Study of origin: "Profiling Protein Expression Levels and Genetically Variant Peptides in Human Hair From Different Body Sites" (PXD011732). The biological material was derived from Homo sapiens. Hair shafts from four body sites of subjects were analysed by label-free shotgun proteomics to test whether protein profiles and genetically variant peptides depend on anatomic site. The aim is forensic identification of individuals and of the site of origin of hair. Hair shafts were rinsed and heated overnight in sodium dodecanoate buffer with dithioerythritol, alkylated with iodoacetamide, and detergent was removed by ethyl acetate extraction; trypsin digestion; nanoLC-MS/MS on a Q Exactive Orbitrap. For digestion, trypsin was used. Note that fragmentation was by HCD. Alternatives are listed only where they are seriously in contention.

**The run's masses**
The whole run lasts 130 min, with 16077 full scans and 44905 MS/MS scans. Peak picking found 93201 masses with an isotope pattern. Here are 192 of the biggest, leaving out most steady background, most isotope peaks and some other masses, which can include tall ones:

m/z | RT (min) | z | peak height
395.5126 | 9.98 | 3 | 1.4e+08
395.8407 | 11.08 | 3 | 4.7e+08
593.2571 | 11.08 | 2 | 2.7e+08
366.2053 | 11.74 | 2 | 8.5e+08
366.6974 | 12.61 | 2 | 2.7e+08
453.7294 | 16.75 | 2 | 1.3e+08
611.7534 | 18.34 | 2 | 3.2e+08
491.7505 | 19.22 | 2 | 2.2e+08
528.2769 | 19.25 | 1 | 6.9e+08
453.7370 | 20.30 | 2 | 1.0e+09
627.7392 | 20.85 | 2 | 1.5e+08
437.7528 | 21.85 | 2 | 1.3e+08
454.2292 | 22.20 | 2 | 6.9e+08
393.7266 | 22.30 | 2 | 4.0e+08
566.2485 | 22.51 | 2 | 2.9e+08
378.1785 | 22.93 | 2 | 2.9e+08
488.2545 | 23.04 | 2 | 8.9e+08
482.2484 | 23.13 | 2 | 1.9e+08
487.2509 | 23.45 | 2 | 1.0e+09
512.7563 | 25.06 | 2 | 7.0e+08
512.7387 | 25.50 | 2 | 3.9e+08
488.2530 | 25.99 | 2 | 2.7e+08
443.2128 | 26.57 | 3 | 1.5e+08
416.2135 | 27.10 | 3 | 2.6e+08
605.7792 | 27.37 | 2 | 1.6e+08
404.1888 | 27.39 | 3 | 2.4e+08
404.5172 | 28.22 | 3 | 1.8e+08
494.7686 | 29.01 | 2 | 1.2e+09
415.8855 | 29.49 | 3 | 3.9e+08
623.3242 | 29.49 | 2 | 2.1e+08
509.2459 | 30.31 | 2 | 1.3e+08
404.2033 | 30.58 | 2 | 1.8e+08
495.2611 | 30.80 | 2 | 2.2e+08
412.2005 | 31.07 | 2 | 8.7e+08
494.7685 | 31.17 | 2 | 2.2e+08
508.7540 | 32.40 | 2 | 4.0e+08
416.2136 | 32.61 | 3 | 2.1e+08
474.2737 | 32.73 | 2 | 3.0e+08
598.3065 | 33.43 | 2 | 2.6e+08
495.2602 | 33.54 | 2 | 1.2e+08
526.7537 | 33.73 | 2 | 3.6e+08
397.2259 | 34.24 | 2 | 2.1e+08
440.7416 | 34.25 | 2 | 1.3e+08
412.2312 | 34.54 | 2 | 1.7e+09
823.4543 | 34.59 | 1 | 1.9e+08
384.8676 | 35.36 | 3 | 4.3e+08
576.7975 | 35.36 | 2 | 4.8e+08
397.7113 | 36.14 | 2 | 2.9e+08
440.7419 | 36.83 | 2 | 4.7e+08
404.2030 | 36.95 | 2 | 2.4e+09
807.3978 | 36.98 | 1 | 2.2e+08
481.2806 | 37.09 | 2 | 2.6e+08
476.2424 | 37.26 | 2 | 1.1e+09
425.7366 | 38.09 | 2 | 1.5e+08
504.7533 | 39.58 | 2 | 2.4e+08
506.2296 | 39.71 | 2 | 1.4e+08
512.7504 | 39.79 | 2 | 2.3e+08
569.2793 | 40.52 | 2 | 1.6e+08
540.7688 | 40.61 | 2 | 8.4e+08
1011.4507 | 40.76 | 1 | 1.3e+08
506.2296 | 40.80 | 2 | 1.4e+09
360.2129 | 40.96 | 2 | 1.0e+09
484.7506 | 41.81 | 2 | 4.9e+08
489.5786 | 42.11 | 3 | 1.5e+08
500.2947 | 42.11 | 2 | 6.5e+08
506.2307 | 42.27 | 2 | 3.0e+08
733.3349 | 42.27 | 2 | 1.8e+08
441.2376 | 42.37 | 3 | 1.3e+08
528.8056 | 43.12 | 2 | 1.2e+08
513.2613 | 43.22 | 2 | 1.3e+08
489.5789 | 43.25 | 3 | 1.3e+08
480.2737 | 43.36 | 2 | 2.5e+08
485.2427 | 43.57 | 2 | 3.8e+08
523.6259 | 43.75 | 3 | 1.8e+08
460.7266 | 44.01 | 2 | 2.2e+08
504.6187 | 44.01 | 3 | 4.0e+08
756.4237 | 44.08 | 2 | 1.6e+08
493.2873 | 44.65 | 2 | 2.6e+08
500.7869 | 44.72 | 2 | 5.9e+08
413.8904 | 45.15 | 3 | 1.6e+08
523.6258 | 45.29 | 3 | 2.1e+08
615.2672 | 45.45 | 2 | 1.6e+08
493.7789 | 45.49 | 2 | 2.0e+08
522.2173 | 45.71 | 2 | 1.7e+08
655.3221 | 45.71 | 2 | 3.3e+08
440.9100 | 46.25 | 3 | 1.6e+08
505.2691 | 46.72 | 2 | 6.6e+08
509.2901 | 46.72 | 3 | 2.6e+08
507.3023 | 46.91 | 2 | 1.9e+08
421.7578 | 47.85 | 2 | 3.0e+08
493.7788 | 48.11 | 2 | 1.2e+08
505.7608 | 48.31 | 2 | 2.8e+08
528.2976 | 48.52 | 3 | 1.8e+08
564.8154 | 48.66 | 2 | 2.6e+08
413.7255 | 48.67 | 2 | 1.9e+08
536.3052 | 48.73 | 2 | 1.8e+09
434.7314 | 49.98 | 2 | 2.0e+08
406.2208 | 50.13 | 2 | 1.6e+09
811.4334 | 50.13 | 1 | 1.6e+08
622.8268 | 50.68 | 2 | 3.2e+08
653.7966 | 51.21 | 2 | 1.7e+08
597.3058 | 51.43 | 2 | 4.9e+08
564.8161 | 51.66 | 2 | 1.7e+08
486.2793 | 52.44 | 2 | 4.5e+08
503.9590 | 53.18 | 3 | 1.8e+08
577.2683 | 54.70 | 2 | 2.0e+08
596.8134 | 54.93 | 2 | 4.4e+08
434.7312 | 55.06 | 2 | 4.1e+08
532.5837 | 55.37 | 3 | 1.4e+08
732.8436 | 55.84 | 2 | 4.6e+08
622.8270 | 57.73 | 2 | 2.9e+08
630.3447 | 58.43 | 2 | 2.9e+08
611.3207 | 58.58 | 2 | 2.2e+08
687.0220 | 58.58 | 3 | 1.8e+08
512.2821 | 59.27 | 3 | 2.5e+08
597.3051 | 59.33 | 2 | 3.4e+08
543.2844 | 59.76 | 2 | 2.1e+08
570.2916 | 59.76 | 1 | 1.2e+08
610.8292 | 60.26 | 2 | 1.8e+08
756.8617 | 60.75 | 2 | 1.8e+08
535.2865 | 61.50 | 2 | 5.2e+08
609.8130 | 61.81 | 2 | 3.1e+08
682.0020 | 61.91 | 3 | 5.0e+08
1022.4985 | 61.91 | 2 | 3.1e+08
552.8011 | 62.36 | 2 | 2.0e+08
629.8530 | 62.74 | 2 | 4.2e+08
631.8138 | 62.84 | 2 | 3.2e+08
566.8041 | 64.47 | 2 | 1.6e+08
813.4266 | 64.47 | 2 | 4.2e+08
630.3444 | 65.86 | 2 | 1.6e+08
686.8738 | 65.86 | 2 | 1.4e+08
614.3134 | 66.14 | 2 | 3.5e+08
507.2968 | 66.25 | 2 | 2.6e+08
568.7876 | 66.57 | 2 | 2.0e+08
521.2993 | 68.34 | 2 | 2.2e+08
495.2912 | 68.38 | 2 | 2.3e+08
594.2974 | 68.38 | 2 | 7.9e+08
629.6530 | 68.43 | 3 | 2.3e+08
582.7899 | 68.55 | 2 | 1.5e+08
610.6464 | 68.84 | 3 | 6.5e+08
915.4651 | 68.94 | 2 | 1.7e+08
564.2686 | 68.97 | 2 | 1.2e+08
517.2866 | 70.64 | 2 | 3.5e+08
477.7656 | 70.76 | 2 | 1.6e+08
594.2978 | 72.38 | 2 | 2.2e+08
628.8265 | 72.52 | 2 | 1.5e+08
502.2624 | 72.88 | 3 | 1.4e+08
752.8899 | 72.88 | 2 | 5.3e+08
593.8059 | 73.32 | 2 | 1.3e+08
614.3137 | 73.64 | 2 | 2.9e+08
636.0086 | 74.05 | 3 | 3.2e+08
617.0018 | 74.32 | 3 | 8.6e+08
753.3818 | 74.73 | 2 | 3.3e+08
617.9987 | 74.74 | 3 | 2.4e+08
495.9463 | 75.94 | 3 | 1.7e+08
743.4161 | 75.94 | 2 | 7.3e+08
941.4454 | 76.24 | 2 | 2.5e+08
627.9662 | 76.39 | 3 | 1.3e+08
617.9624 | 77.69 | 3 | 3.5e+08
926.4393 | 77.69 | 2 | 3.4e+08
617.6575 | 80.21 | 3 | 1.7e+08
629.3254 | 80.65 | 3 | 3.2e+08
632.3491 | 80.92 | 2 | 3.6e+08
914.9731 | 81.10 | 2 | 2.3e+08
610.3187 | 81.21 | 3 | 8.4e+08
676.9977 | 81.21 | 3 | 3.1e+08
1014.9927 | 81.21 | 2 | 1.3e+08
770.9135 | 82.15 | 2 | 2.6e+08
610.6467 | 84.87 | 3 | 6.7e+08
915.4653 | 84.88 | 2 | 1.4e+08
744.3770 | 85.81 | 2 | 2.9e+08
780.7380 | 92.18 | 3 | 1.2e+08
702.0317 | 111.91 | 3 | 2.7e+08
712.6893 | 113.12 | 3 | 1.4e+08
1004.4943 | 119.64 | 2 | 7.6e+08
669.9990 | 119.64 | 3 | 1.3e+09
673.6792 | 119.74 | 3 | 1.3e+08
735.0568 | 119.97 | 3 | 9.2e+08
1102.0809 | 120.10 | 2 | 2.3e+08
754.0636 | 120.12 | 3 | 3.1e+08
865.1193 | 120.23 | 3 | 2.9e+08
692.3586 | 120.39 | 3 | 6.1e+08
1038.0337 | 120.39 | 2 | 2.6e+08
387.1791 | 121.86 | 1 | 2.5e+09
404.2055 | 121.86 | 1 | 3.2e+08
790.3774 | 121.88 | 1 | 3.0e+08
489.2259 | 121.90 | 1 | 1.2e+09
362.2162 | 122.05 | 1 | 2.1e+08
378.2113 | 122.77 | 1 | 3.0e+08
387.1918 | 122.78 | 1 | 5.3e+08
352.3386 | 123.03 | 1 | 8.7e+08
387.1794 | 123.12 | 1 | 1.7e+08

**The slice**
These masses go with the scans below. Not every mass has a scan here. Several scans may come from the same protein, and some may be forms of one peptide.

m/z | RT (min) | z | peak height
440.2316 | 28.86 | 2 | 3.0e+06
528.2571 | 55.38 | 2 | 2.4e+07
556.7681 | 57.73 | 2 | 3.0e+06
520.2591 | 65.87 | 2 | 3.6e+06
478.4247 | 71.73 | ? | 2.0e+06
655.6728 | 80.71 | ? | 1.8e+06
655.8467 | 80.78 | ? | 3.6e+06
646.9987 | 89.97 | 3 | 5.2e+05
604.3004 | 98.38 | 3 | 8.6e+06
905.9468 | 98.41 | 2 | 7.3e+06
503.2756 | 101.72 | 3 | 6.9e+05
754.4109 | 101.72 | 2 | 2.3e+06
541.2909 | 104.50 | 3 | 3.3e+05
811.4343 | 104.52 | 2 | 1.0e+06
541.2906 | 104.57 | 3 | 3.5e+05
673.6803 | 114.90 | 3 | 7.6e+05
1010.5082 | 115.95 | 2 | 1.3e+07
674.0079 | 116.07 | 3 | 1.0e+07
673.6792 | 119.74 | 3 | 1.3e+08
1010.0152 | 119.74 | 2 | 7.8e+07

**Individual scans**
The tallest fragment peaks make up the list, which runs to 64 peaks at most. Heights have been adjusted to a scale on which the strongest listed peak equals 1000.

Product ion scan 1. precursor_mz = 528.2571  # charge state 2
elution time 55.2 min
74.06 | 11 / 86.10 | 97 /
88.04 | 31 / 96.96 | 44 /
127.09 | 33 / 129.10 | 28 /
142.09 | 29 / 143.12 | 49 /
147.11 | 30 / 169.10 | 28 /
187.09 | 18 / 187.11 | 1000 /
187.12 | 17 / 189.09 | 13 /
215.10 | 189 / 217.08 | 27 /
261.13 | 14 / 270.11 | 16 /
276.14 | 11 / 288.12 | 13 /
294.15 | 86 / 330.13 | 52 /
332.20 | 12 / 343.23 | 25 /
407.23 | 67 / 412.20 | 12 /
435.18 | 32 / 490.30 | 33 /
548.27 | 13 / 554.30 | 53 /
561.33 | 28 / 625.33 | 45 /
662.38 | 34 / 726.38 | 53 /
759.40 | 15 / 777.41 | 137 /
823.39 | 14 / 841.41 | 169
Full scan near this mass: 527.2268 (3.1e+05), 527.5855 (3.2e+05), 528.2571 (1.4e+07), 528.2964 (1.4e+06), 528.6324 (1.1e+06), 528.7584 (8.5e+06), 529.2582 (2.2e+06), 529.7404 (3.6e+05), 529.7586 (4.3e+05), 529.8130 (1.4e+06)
ID: DVDTAFLM(ox)K
Chance of being right: 99%
Source protein: Keratin, type II cuticular Hb2 (KRT82, Q9NSB4) (or a close relative)
Matched peaks:
mz,ion
147.11,y1
294.15,y2
407.23,y3
554.30,y4
625.33,y5
726.38,y6
841.41,y7
215.10,b2
330.13,b3
129.10,y1-H2O
276.14,y2-H2O
343.23,y3-CH4SO
490.30,y4-CH4SO
561.33,y5-CH4SO
662.38,y6-CH4SO
777.41,y7-CH4SO
823.39,y7-H2O
412.20,y7-H2O++
88.04,a1
187.11,a2
189.09,int(DT-CO)
217.08,int(DT)
261.13,int(LM(ox))
270.11,int(DTA-H2O)
288.12,int(DTA)
332.20,int(AFL)
435.18,int(DTAF)
74.06,imm. T
86.10,imm. L/I

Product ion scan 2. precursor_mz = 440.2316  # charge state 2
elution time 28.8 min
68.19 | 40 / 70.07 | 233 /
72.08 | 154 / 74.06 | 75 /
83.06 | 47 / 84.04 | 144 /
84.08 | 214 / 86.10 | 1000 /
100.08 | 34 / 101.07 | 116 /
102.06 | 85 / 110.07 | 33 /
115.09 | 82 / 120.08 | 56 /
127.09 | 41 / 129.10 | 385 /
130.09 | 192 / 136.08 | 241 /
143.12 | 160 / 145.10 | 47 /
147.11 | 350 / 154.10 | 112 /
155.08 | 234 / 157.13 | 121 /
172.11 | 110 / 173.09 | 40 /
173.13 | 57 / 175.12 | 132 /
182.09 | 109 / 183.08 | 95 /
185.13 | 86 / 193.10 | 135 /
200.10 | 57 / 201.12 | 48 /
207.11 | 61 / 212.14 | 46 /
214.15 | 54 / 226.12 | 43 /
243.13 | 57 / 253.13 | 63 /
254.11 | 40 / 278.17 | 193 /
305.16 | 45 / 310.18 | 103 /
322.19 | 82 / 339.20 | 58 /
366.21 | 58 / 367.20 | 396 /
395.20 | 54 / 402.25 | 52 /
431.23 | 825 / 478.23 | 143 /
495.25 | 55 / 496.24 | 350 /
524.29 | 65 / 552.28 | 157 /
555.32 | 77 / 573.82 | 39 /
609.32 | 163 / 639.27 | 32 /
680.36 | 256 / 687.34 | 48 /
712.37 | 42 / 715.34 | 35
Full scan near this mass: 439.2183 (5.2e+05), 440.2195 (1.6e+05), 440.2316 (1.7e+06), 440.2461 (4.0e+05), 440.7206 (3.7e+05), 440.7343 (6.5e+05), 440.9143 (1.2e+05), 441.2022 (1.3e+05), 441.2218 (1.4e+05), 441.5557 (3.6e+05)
ID: QAALEGYK
Chance of being right: 99%
Source protein: Keratin, type II cuticular Hb2 (KRT82, Q9NSB4) (or a close relative)
Matched peaks:
mz,ion
147.11,y1
310.18,y2
367.20,y3
496.24,y4
609.32,y5
305.16,y5++
680.36,y6
200.10,b2
129.10,y1-H2O
130.09,y1-NH3
478.23,y4-H2O
182.09,b2-H2O
183.08,b2-NH3
253.13,b3-H2O
254.11,b3-NH3
366.21,b4-H2O
495.25,b5-H2O
552.28,b6-H2O
715.34,b7-H2O
101.07,a1
172.11,a2
431.23,p-H2O++
157.13,int(AL-CO)
185.13,int(AL)
243.13,int(LE)
84.04,imm. E-H2O
84.08,imm. K-NH3
86.10,imm. L/I
102.06,imm. E
136.08,imm. Y

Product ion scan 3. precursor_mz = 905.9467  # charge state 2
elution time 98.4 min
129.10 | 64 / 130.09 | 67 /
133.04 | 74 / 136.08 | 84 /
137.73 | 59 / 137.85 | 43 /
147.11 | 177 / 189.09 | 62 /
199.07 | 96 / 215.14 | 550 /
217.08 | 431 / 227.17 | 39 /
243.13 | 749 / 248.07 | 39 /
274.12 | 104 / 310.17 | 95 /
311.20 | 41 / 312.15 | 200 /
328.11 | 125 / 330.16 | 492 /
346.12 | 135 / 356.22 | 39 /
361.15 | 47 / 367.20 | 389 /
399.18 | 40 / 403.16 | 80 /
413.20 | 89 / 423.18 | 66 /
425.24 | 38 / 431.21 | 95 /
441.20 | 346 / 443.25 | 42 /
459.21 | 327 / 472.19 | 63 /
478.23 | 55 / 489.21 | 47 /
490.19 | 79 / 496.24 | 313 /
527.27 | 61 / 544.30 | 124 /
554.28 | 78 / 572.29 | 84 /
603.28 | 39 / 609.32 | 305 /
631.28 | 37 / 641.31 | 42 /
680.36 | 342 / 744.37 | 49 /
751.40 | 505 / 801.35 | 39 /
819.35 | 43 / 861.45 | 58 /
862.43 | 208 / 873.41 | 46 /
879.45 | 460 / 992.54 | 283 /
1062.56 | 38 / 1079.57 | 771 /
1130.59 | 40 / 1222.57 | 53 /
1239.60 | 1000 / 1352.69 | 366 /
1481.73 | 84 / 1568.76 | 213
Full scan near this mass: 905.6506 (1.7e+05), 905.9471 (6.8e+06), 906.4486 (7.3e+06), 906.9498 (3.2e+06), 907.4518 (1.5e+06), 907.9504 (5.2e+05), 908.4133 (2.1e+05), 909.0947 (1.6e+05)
Relative to scan 2, this peptide measures about 931.43 Da heavier. Shared peaks include scan 2's y1, y2, y3, y4, y5 and y6.
ID: LESELC(cam)SLQAALEGYK
Chance of being right: 99%
Source protein: Keratin, type II cuticular Hb2 (KRT82, Q9NSB4) (or a close relative)
Matched peaks:
mz,ion
147.11,y1
310.17,y2
367.20,y3
496.24,y4
609.32,y5
680.36,y6
751.40,y7
879.45,y8
992.54,y9
1079.57,y10
1239.60,y11
1352.69,y12
1481.73,y13
1568.76,y14
243.13,b2
330.16,b3
459.21,b4
572.29,b5
819.35,b7
129.10,y1-H2O
130.09,y1-NH3
478.23,y4-H2O
861.45,y8-H2O
862.43,y8-NH3
1222.57,y11-NH3
312.15,b3-H2O
441.20,b4-H2O
554.28,b5-H2O
801.35,b7-H2O
215.14,a2
431.21,a4
544.30,a5
189.09,int(ES-CO)
199.07,int(ES-H2O)
217.08,int(ES)
248.07,int(C(cam)S)
274.12,int(LC(cam))
328.11,int(ESE-H2O)
346.12,int(ESE)
361.15,int(LC(cam)S)
403.16,int(ELC(cam))
489.21,int(C(cam)SLQ)
490.19,int(SELC(cam))
133.04,imm. C(cam)
136.08,imm. Y

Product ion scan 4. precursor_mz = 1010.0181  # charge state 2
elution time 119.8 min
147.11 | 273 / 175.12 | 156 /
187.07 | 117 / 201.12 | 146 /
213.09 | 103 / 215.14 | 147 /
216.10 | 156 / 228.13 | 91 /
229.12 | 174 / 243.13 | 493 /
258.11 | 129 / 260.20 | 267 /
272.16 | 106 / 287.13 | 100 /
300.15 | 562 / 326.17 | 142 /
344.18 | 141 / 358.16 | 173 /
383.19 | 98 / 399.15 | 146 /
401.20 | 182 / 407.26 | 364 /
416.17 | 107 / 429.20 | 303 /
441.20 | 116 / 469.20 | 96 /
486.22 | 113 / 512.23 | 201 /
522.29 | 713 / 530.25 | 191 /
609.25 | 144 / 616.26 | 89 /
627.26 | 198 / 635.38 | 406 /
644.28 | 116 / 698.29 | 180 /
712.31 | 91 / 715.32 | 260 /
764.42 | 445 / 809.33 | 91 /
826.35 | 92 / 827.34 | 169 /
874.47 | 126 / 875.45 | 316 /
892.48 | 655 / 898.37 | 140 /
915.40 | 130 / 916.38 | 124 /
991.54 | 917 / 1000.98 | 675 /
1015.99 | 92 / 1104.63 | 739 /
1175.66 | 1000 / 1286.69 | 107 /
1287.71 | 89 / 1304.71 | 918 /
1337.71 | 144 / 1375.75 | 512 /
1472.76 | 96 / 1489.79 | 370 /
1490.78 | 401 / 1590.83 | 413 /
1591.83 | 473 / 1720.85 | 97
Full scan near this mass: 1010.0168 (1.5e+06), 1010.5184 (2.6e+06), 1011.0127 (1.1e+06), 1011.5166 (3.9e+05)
ID: ADLETNAEALVQEIDFLK
Chance of being right: 99%
Source protein: Keratin, type II cuticular Hb2 (KRT82, Q9NSB4) (or a close relative)
Matched peaks:
mz,ion
147.11,y1
260.20,y2
407.26,y3
522.29,y4
635.38,y5
764.42,y6
892.48,y7
991.54,y8
1104.63,y9
1175.66,y10
1304.71,y11
1375.75,y12
1489.79,y13
1590.83,y14
187.07,b2
300.15,b3
429.20,b4
530.25,b5
644.28,b6
715.32,b7
915.40,b9
874.47,y7-H2O
875.45,y7-NH3
1286.69,y11-H2O
1472.76,y13-NH3
512.23,b5-H2O
627.26,b6-NH3
826.35,b8-H2O
827.34,b8-NH3
898.37,b9-NH3
272.16,a3
401.20,a4
201.12,int(DL-CO)
215.14,int(LE-CO)
216.10,int(TN)
228.13,int(VQ)
229.12,int(DL)
243.13,int(LE)
258.11,int(QE)
287.13,int(TNA)
326.17,int(LET-H2O)
344.18,int(LET)
358.16,int(DLE)
416.17,int(ETNA)
486.22,int(QEID)
1490.78,y13 isotope
1591.83,y14 isotope

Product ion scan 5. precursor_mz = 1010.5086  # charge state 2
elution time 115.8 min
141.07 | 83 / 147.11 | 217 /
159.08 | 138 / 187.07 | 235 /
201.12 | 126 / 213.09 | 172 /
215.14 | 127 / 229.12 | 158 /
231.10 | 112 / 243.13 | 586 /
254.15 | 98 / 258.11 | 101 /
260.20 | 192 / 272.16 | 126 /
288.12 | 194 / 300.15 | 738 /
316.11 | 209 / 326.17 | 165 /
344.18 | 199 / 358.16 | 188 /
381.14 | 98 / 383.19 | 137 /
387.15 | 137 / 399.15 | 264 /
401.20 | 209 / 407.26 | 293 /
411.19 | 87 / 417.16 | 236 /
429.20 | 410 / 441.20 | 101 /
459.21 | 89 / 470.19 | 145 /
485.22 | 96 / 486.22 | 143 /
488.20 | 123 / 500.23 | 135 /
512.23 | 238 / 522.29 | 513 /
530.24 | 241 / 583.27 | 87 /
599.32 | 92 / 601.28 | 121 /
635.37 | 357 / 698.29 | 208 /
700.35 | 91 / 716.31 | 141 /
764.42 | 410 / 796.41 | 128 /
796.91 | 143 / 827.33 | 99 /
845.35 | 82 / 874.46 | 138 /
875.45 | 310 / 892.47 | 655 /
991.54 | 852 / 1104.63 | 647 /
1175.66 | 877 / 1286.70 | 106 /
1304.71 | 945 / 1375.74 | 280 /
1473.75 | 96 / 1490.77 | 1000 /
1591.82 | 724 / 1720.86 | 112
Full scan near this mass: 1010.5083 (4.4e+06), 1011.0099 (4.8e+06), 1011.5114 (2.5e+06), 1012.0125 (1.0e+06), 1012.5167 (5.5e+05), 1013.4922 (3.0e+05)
Compared with scan 4, this peptide measures about 0.98 Da heavier. The peaks in common include scan 4's y5, y6, y7, y8, y9, y10, y11 and y12. Moved by the same mass: that scan's b7 to 716.31, y13 to 1490.77, y14 to 1591.82.
ID: ADLETN(deam)AEALVQEIDFLK
Chance of being right: 99%
Source protein: Keratin, type II cuticular Hb2 (KRT82, Q9NSB4) (or a close relative)
Matched peaks:
mz,ion
147.11,y1
260.20,y2
407.26,y3
522.29,y4
635.37,y5
764.42,y6
892.47,y7
991.54,y8
1104.63,y9
1175.66,y10
1304.71,y11
1375.74,y12
1490.77,y13
1591.82,y14
796.41,y14++
1720.86,y15
187.07,b2
300.15,b3
429.20,b4
530.24,b5
716.31,b7
845.35,b8
874.46,y7-H2O
875.45,y7-NH3
1286.70,y11-H2O
1473.75,y13-NH3
411.19,b4-H2O
512.23,b5-H2O
827.33,b8-H2O
159.08,a2
272.16,a3
401.20,a4
201.12,int(DL-CO)
213.09,int(ET-H2O)
215.14,int(LE-CO)
229.12,int(DL)
231.10,int(ET)
243.13,int(LE)
258.11,int(QE)
288.12,int(TN(deam)A)
316.11,int(N(deam)AE)
326.17,int(LET-H2O)
344.18,int(LET)
358.16,int(DLE)
387.15,int(N(deam)AEA)
417.16,int(ETN(deam)A)
459.21,int(DLET)
486.22,int(QEID)
796.91,y14++ isotope

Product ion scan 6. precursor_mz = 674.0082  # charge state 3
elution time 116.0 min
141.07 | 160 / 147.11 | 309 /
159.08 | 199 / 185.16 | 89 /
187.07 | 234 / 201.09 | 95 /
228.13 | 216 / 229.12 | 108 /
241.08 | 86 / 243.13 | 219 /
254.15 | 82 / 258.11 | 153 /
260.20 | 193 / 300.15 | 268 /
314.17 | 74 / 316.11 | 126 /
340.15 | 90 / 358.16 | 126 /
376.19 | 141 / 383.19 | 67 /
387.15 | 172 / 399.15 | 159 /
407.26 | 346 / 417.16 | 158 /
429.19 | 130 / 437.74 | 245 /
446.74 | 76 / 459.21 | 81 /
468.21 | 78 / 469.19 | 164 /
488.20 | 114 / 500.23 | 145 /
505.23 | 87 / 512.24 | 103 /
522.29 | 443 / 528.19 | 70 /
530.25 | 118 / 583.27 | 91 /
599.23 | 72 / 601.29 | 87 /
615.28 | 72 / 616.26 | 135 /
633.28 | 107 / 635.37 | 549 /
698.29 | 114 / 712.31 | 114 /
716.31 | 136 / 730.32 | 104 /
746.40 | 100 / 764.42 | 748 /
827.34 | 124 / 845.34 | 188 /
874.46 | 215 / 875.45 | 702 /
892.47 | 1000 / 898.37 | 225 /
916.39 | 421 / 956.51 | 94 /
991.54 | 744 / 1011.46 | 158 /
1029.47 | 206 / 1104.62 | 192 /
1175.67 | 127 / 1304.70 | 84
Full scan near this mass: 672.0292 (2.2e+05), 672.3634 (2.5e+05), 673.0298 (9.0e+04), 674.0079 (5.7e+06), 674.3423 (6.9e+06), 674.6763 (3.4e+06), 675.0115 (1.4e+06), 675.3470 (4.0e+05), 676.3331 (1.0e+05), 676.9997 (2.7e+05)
The same neutral mass as scan 5, in a different charge state and at about the same time. Recurring here: that scan's y4, y5, y6, y7, y8, y9, y10 and y11.
ID: ADLETN(deam)AEALVQEIDFLK
Chance of being right: 95%
Source protein: Keratin, type II cuticular Hb2 (KRT82, Q9NSB4) (or a close relative)
Matched peaks:
mz,ion
147.11,y1
260.20,y2
407.26,y3
522.29,y4
635.37,y5
764.42,y6
892.47,y7
446.74,y7++
991.54,y8
1104.62,y9
1175.67,y10
1304.70,y11
187.07,b2
300.15,b3
429.19,b4
530.25,b5
716.31,b7
916.39,b9
1029.47,b10
746.40,y6-H2O
874.46,y7-H2O
875.45,y7-NH3
437.74,y7-H2O++
512.24,b5-H2O
698.29,b7-H2O
827.34,b8-H2O
898.37,b9-H2O
1011.46,b10-H2O
159.08,a2
201.09,int(AE)
228.13,int(VQ)
229.12,int(DL)
243.13,int(LE)
258.11,int(QE)
314.17,int(EAL)
316.11,int(N(deam)AE)
340.15,int(DLE-H2O)
358.16,int(DLE)
376.19,int(IDF)
387.15,int(N(deam)AEA)
417.16,int(ETN(deam)A)
505.23,int(EIDF)

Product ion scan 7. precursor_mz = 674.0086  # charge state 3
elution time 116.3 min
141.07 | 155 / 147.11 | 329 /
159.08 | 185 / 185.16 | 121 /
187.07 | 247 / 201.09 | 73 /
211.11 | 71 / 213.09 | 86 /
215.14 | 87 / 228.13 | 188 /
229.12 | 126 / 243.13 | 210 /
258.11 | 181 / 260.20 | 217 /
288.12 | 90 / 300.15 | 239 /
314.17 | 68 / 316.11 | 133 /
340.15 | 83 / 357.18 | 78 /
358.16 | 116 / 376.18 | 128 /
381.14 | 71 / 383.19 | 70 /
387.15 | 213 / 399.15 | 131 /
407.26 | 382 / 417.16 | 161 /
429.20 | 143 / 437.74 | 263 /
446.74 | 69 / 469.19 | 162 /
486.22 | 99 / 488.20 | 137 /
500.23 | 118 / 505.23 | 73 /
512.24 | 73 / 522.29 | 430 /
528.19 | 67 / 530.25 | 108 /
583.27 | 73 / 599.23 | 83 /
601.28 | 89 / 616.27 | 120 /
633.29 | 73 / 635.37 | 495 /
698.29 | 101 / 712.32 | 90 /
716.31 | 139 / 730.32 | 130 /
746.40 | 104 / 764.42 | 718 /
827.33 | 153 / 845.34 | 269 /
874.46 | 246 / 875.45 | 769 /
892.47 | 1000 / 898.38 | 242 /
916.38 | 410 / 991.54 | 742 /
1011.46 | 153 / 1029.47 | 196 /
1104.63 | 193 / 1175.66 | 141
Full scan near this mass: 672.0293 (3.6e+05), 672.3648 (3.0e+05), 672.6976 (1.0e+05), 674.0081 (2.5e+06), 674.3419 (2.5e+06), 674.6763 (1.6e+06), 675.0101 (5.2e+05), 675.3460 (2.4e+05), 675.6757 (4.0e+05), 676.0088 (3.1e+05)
The same precursor as scan 6 and at about the same time. Recurring here: scan 6's y4, y5, y6, y7, y7++, y8, y9 and y10.
ID: ADLETN(deam)AEALVQEIDFLK
Chance of being right: 95%
Source protein: Keratin, type II cuticular Hb2 (KRT82, Q9NSB4) (or a close relative)
Matched peaks:
mz,ion
147.11,y1
260.20,y2
407.26,y3
522.29,y4
635.37,y5
764.42,y6
892.47,y7
446.74,y7++
991.54,y8
1104.63,y9
1175.66,y10
187.07,b2
300.15,b3
429.20,b4
530.25,b5
716.31,b7
845.34,b8
916.38,b9
1029.47,b10
874.46,y7-H2O
875.45,y7-NH3
437.74,y7-H2O++
512.24,b5-H2O
698.29,b7-H2O
827.33,b8-H2O
898.38,b9-H2O
1011.46,b10-H2O
159.08,a2
201.09,int(AE)
215.14,int(LE-CO)
228.13,int(VQ)
229.12,int(DL)
243.13,int(LE)
258.11,int(QE)
288.12,int(TN(deam)A)
314.17,int(EAL)
316.11,int(N(deam)AE)
340.15,int(DLE-H2O)
357.18,int(VQE)
358.16,int(DLE)
376.18,int(IDF)
387.15,int(N(deam)AEA)
417.16,int(ETN(deam)A)
486.22,int(QEID)
505.23,int(EIDF)

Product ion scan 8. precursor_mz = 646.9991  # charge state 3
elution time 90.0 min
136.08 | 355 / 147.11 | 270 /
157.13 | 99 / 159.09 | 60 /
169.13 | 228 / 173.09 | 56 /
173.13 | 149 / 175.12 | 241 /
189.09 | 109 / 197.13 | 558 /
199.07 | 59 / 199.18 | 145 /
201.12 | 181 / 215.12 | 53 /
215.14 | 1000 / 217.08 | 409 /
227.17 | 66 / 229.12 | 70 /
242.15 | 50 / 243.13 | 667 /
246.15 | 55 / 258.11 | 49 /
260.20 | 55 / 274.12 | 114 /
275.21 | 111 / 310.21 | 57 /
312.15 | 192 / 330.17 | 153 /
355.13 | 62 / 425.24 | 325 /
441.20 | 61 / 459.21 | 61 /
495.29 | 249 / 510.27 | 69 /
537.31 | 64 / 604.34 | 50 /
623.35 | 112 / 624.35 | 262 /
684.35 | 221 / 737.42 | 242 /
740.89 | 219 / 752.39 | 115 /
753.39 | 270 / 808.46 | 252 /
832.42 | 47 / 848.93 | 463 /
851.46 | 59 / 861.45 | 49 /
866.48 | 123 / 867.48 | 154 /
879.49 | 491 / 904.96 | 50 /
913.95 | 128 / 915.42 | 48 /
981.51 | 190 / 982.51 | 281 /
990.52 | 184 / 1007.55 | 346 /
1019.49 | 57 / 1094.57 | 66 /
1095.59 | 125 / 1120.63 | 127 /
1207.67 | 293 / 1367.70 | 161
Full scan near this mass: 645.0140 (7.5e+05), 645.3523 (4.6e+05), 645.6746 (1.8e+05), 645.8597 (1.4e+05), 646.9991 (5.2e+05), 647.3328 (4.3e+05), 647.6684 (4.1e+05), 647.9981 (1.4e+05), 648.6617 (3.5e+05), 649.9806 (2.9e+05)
Against scan 3, the neutral mass is about 128.10 Da heavier. The peaks in common include scan 3's b2, b3, b4 and y1. Shifted by that mass: scan 3's y3 to 495.29 (y4 here), y4 to 624.35 (y5 here), y5 to 737.42 (y6 here), y6 to 808.46 (y7 here), y7 to 879.49 (y8 here).
ID: LESELC(cam)SLQAALEGYKK
Chance of being right: 99%
Source protein: Keratin, type II cuticular Hb2 (KRT82, Q9NSB4) (or a close relative)
Matched peaks:
mz,ion
147.11,y1
275.21,y2
495.29,y4
624.35,y5
737.42,y6
808.46,y7
879.49,y8
1007.55,y9
1120.63,y10
1207.67,y11
604.34,y11++
1367.70,y12
684.35,y12++
740.89,y13++
848.93,y15++
243.13,b2
330.17,b3
459.21,b4
990.52,y9-NH3
312.15,b3-H2O
441.20,b4-H2O
215.14,a2
173.13,int(SL-CO)
189.09,int(ES-CO)
199.07,int(ES-H2O)
201.12,int(SL)
217.08,int(ES)
242.15,int(LQ)
274.12,int(LC(cam))
136.08,imm. Y

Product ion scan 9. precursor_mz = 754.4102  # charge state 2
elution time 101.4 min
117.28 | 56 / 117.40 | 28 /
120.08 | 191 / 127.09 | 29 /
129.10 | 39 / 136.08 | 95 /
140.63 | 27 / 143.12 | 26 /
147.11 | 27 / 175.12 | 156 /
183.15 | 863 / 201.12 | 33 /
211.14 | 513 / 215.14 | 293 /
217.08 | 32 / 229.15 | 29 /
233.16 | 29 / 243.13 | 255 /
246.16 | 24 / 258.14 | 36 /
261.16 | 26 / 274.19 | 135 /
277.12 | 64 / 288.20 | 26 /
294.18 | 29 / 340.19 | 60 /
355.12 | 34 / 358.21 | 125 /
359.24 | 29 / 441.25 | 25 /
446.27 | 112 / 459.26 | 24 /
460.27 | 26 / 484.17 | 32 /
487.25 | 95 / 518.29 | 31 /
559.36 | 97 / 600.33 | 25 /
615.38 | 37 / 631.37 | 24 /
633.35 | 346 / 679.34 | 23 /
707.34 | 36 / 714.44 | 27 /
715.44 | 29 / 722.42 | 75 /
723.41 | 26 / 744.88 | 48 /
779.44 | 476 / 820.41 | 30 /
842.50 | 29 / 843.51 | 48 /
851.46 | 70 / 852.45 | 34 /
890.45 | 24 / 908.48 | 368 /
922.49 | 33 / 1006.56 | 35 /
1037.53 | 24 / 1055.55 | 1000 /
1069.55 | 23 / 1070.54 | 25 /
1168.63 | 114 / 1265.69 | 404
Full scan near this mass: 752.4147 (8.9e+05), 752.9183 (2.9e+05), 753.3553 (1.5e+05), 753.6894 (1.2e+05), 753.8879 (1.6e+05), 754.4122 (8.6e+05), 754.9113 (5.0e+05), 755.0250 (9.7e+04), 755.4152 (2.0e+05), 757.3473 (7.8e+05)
ID: IEPIFEGYISALR
Chance of being right: 99%
Source protein: Keratin, type II cuticular Hb2 (KRT82, Q9NSB4) (or a close relative)
Matched peaks:
mz,ion
175.12,y1
288.20,y2
359.24,y3
446.27,y4
559.36,y5
722.42,y6
779.44,y7
908.48,y8
1055.55,y9
1168.63,y10
1265.69,y11
633.35,y11++
243.13,b2
340.19,b3
600.33,b5
1037.53,y9-H2O
215.14,a2
183.15,int(PI-CO)
201.12,int(IS)
211.14,int(PI)
233.16,int(IF-CO)
261.16,int(IF)
277.12,int(FE)
358.21,int(PIF)
487.25,int(EPIF)
707.34,int(PIFEGY)
120.08,imm. F
136.08,imm. Y

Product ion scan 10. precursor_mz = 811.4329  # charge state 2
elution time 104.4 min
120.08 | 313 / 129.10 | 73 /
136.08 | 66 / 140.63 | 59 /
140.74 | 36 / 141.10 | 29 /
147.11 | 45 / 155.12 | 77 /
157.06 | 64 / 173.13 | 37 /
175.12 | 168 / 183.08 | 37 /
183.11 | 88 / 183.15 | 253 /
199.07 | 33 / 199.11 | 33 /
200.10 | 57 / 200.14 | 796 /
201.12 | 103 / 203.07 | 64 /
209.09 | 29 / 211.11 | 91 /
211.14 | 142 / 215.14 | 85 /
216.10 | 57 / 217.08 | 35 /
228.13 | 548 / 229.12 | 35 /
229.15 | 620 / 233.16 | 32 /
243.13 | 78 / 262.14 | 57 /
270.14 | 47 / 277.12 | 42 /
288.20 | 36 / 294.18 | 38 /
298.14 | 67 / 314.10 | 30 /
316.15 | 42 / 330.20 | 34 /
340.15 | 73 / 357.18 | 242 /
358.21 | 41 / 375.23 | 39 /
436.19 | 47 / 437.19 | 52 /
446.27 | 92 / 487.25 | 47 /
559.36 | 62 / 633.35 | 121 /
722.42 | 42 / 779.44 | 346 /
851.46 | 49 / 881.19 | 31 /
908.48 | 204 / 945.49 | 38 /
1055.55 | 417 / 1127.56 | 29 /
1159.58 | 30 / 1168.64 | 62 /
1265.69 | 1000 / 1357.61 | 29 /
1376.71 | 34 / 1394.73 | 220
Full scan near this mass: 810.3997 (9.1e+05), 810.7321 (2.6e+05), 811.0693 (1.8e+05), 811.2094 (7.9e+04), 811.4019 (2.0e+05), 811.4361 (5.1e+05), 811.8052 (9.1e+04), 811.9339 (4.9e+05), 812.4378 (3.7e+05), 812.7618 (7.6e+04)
Relative to scan 9, this peptide measures about 114.05 Da heavier. Recurring here: scan 9's y5, y6, y7, y8, y9, y10, y11 and y11++. Shifted by that mass: scan 9's b2 to 357.18 (b3 here).
ID: NIEPIFEGYISALR
Chance of being right: 99%
Source protein: Keratin, type II cuticular Hb2 (KRT82, Q9NSB4) (or a close relative)
Matched peaks:
mz,ion
175.12,y1
288.20,y2
446.27,y4
559.36,y5
722.42,y6
779.44,y7
908.48,y8
1055.55,y9
1168.64,y10
1265.69,y11
633.35,y11++
1394.73,y12
228.13,b2
357.18,b3
1376.71,y12-H2O
211.11,b2-NH3
340.15,b3-NH3
200.14,a2
173.13,int(IS-CO)
183.11,int(IS-H2O)
183.15,int(PI-CO)
201.12,int(IS)
211.14,int(PI)
215.14,int(IE-CO)
243.13,int(IE)
277.12,int(FE)
358.21,int(PIF)
487.25,int(EPIF)
120.08,imm. F
136.08,imm. Y

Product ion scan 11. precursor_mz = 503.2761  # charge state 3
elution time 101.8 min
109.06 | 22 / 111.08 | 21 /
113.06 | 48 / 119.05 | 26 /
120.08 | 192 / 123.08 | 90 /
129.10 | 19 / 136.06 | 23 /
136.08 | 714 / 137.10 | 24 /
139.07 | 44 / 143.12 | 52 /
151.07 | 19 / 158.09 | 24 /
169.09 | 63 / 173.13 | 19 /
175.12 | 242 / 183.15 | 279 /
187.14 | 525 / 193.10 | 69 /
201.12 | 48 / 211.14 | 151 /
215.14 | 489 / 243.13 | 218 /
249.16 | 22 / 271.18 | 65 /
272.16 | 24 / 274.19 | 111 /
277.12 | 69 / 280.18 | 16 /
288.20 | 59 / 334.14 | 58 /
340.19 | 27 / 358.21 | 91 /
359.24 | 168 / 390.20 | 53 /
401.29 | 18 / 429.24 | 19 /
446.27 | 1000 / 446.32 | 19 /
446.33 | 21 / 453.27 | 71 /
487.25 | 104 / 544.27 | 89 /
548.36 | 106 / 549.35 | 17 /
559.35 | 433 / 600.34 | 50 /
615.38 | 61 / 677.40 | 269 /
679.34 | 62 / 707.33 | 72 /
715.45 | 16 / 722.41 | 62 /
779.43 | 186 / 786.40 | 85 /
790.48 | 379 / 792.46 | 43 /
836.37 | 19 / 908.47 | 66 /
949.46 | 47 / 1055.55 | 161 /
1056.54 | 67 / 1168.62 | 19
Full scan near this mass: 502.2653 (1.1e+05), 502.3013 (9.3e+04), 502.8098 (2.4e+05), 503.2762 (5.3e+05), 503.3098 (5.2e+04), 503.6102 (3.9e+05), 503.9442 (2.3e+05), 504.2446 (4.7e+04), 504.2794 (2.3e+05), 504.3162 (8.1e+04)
Same neutral mass as scan 9, at another charge and at about the same time. Recurring here: scan 9's y3, y4, y5, y6, y7, y8, y9 and y10.
ID: IEPIFEGYISALR
Chance of being right: 99%
Source protein: Keratin, type II cuticular Hb2 (KRT82, Q9NSB4) (or a close relative)
Matched peaks:
mz,ion
175.12,y1
288.20,y2
359.24,y3
446.27,y4
559.35,y5
280.18,y5++
722.41,y6
779.43,y7
908.47,y8
1055.55,y9
1168.62,y10
243.13,b2
340.19,b3
453.27,b4
600.34,b5
786.40,b7
949.46,b8
158.09,y1-NH3
271.18,y2-NH3
429.24,y4-NH3
215.14,a2
173.13,int(IS-CO)
183.15,int(PI-CO)
201.12,int(IS)
211.14,int(PI)
272.16,int(ISA)
277.12,int(FE)
334.14,int(FEG)
358.21,int(PIF)
390.20,int(IFE)
487.25,int(EPIF)
544.27,int(PIFEG)
120.08,imm. F
136.08,imm. Y

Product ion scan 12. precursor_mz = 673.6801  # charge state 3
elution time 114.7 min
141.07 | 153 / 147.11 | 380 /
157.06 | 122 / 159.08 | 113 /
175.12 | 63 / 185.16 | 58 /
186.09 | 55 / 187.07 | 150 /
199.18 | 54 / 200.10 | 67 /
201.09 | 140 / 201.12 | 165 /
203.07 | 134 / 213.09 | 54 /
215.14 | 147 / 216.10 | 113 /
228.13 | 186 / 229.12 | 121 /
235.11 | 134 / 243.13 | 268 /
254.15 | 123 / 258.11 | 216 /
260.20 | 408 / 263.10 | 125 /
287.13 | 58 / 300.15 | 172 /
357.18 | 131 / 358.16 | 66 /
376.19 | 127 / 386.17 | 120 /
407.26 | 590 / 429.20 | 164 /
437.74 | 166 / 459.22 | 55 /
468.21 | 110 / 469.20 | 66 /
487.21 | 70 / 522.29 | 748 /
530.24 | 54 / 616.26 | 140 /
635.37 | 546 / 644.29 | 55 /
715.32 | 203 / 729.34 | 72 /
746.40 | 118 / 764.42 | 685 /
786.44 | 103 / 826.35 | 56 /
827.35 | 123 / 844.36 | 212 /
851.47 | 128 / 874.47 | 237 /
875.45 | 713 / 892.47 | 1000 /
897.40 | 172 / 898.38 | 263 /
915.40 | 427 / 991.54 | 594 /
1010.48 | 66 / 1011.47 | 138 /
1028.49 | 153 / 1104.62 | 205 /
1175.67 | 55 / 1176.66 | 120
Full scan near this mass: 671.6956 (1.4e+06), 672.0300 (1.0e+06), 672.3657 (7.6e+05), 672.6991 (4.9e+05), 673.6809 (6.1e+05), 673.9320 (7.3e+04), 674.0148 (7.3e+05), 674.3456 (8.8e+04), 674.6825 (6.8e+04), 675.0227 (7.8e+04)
The same neutral mass as scan 4, at another charge, but 5 min earlier. The peaks in common include that scan's y3, y4, y5, y6, y7, y8, y9 and y10.
ID: ADLETNAEALVQEIDFLK
Chance of being right: 99%
Source protein: Keratin, type II cuticular Hb2 (KRT82, Q9NSB4) (or a close relative)
Matched peaks:
mz,ion
147.11,y1
260.20,y2
407.26,y3
522.29,y4
635.37,y5
764.42,y6
892.47,y7
991.54,y8
1104.62,y9
1175.67,y10
187.07,b2
300.15,b3
429.20,b4
530.24,b5
644.29,b6
715.32,b7
844.36,b8
915.40,b9
1028.49,b10
746.40,y6-H2O
874.47,y7-H2O
875.45,y7-NH3
437.74,y7-H2O++
826.35,b8-H2O
827.35,b8-NH3
897.40,b9-H2O
898.38,b9-NH3
1010.48,b10-H2O
1011.47,b10-NH3
159.08,a2
186.09,int(NA)
201.09,int(AE)
201.12,int(DL-CO)
215.14,int(LE-CO)
216.10,int(TN)
228.13,int(VQ)
229.12,int(DL)
235.11,int(DF-CO)
243.13,int(LE)
258.11,int(QE)
263.10,int(DF)
287.13,int(TNA)
357.18,int(VQE)
376.19,int(IDF)
386.17,int(NAEA)

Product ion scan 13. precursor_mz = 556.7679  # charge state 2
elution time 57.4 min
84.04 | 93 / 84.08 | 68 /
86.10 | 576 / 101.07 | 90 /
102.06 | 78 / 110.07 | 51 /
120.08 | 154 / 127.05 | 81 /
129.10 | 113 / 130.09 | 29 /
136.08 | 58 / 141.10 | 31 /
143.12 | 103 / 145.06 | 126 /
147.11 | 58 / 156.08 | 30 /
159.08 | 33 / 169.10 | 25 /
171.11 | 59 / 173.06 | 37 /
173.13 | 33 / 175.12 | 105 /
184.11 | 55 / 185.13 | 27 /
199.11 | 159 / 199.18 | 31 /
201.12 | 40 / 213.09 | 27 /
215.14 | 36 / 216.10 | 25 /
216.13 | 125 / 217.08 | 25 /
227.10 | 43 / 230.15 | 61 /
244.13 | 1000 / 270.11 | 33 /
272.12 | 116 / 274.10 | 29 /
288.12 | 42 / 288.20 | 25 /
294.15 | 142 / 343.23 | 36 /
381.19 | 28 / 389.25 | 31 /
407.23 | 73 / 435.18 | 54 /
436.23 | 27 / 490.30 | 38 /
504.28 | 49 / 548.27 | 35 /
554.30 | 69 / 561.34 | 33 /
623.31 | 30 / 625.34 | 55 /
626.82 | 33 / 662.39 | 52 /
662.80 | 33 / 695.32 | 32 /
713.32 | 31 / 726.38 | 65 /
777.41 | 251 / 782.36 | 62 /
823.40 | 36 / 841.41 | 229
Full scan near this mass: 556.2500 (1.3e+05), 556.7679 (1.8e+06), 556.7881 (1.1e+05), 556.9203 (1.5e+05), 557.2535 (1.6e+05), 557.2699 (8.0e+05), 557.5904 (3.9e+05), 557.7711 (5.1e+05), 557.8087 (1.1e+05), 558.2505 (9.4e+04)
Against scan 1, this peptide measures about 57.02 Da heavier. Shared peaks include that scan's y1, y2, y3, y4, y5, y6 and y7. Moved by the same mass: that scan's b2 to 272.12.
ID: (cam)-DVDTAFLM(ox)K
Chance of being right: 60%
Next best: D(cam)VDTAFLM(ox)K (confidence 25%)
Same sequence; the site is what is uncertain.
Source protein: Keratin, type II cuticular Hb2 (KRT82, Q9NSB4) (or a close relative)
Matched peaks, taking the likeliest candidate:
mz,ion
147.11,y1
294.15,y2
407.23,y3
554.30,y4
625.34,y5
726.38,y6
841.41,y7
173.06,b1
272.12,b2
129.10,y1-H2O
130.09,y1-NH3
230.15,y2-CH4SO
343.23,y3-CH4SO
490.30,y4-CH4SO
561.34,y5-CH4SO
777.41,y7-CH4SO
823.40,y7-H2O
145.06,a1
244.13,a2
217.08,int(DT)
270.11,int(DTA-H2O)
288.12,int(DTA)
435.18,int(DTAF)
84.08,imm. K-NH3
86.10,imm. L/I
120.08,imm. F

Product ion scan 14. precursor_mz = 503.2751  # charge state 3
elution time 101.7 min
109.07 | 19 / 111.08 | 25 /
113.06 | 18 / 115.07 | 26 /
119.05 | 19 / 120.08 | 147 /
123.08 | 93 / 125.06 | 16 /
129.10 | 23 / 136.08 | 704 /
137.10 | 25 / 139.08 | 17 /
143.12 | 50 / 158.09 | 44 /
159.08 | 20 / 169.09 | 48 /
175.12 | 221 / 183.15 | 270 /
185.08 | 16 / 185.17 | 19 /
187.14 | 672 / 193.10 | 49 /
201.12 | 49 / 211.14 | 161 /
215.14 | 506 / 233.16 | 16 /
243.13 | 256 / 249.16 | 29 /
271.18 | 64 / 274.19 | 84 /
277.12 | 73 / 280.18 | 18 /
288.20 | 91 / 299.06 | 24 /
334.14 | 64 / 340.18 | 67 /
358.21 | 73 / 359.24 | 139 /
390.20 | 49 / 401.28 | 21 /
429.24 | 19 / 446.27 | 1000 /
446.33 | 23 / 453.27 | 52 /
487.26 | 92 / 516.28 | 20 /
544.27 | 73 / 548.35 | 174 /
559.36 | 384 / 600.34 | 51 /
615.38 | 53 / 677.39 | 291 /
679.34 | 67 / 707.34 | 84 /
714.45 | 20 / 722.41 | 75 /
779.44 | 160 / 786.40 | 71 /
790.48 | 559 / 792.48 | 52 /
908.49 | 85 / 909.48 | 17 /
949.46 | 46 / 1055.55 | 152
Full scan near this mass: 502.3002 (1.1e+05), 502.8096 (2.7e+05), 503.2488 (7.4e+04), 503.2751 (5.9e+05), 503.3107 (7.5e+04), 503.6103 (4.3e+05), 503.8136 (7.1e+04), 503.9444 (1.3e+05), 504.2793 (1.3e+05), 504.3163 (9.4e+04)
Same neutral mass as scan 9, at another charge and at about the same time. Shared peaks include that scan's y2, y3, y4, y5, y6, y7, y8 and y9.
ID: IEPIFEGYISALR
Chance of being right: 99%
Source protein: Keratin, type II cuticular Hb2 (KRT82, Q9NSB4) (or a close relative)
Matched peaks:
mz,ion
175.12,y1
288.20,y2
359.24,y3
446.27,y4
559.36,y5
280.18,y5++
722.41,y6
779.44,y7
908.49,y8
1055.55,y9
243.13,b2
340.18,b3
453.27,b4
600.34,b5
786.40,b7
949.46,b8
158.09,y1-NH3
271.18,y2-NH3
429.24,y4-NH3
215.14,a2
159.08,int(SA)
183.15,int(PI-CO)
201.12,int(IS)
211.14,int(PI)
277.12,int(FE)
334.14,int(FEG)
358.21,int(PIF)
390.20,int(IFE)
487.26,int(EPIF)
544.27,int(PIFEG)
707.34,int(PIFEGY)
120.08,imm. F
136.08,imm. Y

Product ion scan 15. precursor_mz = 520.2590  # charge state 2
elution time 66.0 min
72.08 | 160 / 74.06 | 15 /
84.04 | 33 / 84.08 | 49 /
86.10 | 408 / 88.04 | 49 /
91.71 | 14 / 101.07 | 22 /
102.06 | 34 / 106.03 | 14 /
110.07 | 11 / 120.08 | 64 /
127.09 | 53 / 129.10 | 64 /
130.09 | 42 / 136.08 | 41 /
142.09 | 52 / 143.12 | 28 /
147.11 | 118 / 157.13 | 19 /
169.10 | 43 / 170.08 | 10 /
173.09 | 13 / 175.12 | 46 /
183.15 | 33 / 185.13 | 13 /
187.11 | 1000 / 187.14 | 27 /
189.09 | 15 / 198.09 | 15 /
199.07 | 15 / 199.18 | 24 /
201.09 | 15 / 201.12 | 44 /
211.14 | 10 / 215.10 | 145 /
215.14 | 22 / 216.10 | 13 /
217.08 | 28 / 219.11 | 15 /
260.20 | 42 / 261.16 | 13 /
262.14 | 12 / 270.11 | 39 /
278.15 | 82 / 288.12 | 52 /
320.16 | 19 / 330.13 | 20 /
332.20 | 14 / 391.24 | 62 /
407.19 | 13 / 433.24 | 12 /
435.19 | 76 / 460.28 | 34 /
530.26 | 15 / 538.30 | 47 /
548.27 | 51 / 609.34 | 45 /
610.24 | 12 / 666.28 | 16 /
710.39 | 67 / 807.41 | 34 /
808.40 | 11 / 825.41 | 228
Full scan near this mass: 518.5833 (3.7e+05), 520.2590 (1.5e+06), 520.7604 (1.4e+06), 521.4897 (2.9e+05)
Compared with scan 1, this peptide measures about 16.00 Da lighter. Recurring here: that scan's b2, b3 and y1. Moved by the same mass: scan 1's y2 to 278.15, y3 to 391.24, y4 to 538.30, y5 to 609.34, y6 to 710.39.
ID: DVDTAFLMK
Chance of being right: 99%
Source protein: Keratin, type II cuticular Hb2 (KRT82, Q9NSB4) (or a close relative)
Matched peaks:
mz,ion
147.11,y1
278.15,y2
391.24,y3
538.30,y4
609.34,y5
710.39,y6
825.41,y7
215.10,b2
330.13,b3
129.10,y1-H2O
130.09,y1-NH3
807.41,y7-H2O
88.04,a1
187.11,a2
173.09,int(TA)
189.09,int(DT-CO)
199.07,int(DT-H2O)
217.08,int(DT)
219.11,int(AF)
261.16,int(FL)
270.11,int(DTA-H2O)
288.12,int(DTA)
320.16,int(TAF)
332.20,int(AFL)
433.24,int(TAFL)
435.19,int(DTAF)
72.08,imm. V
74.06,imm. T
84.08,imm. K-NH3
86.10,imm. L/I
120.08,imm. F
216.10,b2 isotope

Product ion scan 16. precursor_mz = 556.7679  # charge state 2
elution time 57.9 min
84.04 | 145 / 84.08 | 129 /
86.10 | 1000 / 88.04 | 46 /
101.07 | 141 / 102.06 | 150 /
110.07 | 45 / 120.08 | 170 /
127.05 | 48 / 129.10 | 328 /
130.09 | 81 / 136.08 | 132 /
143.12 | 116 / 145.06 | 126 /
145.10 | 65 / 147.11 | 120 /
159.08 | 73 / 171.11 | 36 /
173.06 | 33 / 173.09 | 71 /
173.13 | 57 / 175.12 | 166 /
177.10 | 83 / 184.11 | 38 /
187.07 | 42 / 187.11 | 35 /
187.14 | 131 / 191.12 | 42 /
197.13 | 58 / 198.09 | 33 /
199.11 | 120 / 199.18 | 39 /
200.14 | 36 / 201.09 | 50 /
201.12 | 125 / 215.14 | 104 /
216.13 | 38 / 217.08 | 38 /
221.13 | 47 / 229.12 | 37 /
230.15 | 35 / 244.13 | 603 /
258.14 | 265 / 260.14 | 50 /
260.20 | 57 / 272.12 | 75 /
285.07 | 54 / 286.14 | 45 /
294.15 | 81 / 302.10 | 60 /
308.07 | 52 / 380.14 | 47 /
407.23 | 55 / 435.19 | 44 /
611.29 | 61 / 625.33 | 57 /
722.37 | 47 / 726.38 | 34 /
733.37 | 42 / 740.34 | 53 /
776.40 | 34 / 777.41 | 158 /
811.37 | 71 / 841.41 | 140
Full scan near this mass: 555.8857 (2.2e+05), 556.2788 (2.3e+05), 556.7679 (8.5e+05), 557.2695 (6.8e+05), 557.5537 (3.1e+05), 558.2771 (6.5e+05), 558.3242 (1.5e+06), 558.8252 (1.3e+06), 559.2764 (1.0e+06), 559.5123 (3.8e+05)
ID: (cam)-DVDTAFLM(ox)K
Chance of being right: 45%
Next best: D(cam)VDTAFLM(ox)K (confidence 25%)
Same sequence; the site is what is uncertain.
Source protein: Keratin, type II cuticular Hb2 (KRT82, Q9NSB4) (or a close relative), if the peptide is right
Matched peaks, taking the likeliest candidate:
mz,ion
147.11,y1
294.15,y2
407.23,y3
625.33,y5
726.38,y6
841.41,y7
173.06,b1
272.12,b2
129.10,y1-H2O
130.09,y1-NH3
230.15,y2-CH4SO
777.41,y7-CH4SO
145.06,a1
244.13,a2
435.19,int(DTAF)
84.08,imm. K-NH3
86.10,imm. L/I
88.04,imm. D
120.08,imm. F

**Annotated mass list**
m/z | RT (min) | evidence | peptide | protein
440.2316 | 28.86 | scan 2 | QAALEGYK | KRT82 (or a close relative)
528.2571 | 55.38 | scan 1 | DVDTAFLM(ox)K | KRT82 (or a close relative)
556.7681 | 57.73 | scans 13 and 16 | (cam)-DVDTAFLM(ox)K (site uncertain) | KRT82 (or a close relative)
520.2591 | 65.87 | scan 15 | DVDTAFLMK | KRT82 (or a close relative)
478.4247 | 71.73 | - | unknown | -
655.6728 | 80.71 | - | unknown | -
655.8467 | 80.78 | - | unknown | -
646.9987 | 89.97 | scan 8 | LESELC(cam)SLQAALEGYKK | KRT82 (or a close relative)
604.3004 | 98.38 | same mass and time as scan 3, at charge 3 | LESELC(cam)SLQAALEGYK | KRT82 (or a close relative)
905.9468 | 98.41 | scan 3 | LESELC(cam)SLQAALEGYK | KRT82 (or a close relative)
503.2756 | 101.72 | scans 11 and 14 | IEPIFEGYISALR | KRT82 (or a close relative)
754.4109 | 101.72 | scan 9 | IEPIFEGYISALR | KRT82 (or a close relative)
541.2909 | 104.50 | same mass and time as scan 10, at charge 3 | NIEPIFEGYISALR | KRT82 (or a close relative)
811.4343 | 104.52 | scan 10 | NIEPIFEGYISALR | KRT82 (or a close relative)
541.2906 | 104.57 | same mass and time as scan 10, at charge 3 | NIEPIFEGYISALR | KRT82 (or a close relative)
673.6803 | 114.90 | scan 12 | ADLETNAEALVQEIDFLK | KRT82 (or a close relative)
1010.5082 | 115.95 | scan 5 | ADLETN(deam)AEALVQEIDFLK | KRT82 (or a close relative)
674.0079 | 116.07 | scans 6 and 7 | ADLETN(deam)AEALVQEIDFLK | KRT82 (or a close relative)
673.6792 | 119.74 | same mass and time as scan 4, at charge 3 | ADLETNAEALVQEIDFLK | KRT82 (or a close relative)
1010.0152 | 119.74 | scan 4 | ADLETNAEALVQEIDFLK | KRT82 (or a close relative)

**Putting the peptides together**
- Scans 1, 2, 3, 4, 5, 6, 7, 8, 9, 10, 11, 12, 13, 14 and 15: 7 peptides of Keratin, type II cuticular Hb2 (KRT82, Q9NSB4). These scans cover residues 164-177, 190-206 and 228-254 of its 513 residues. Scan 16 may belong here too.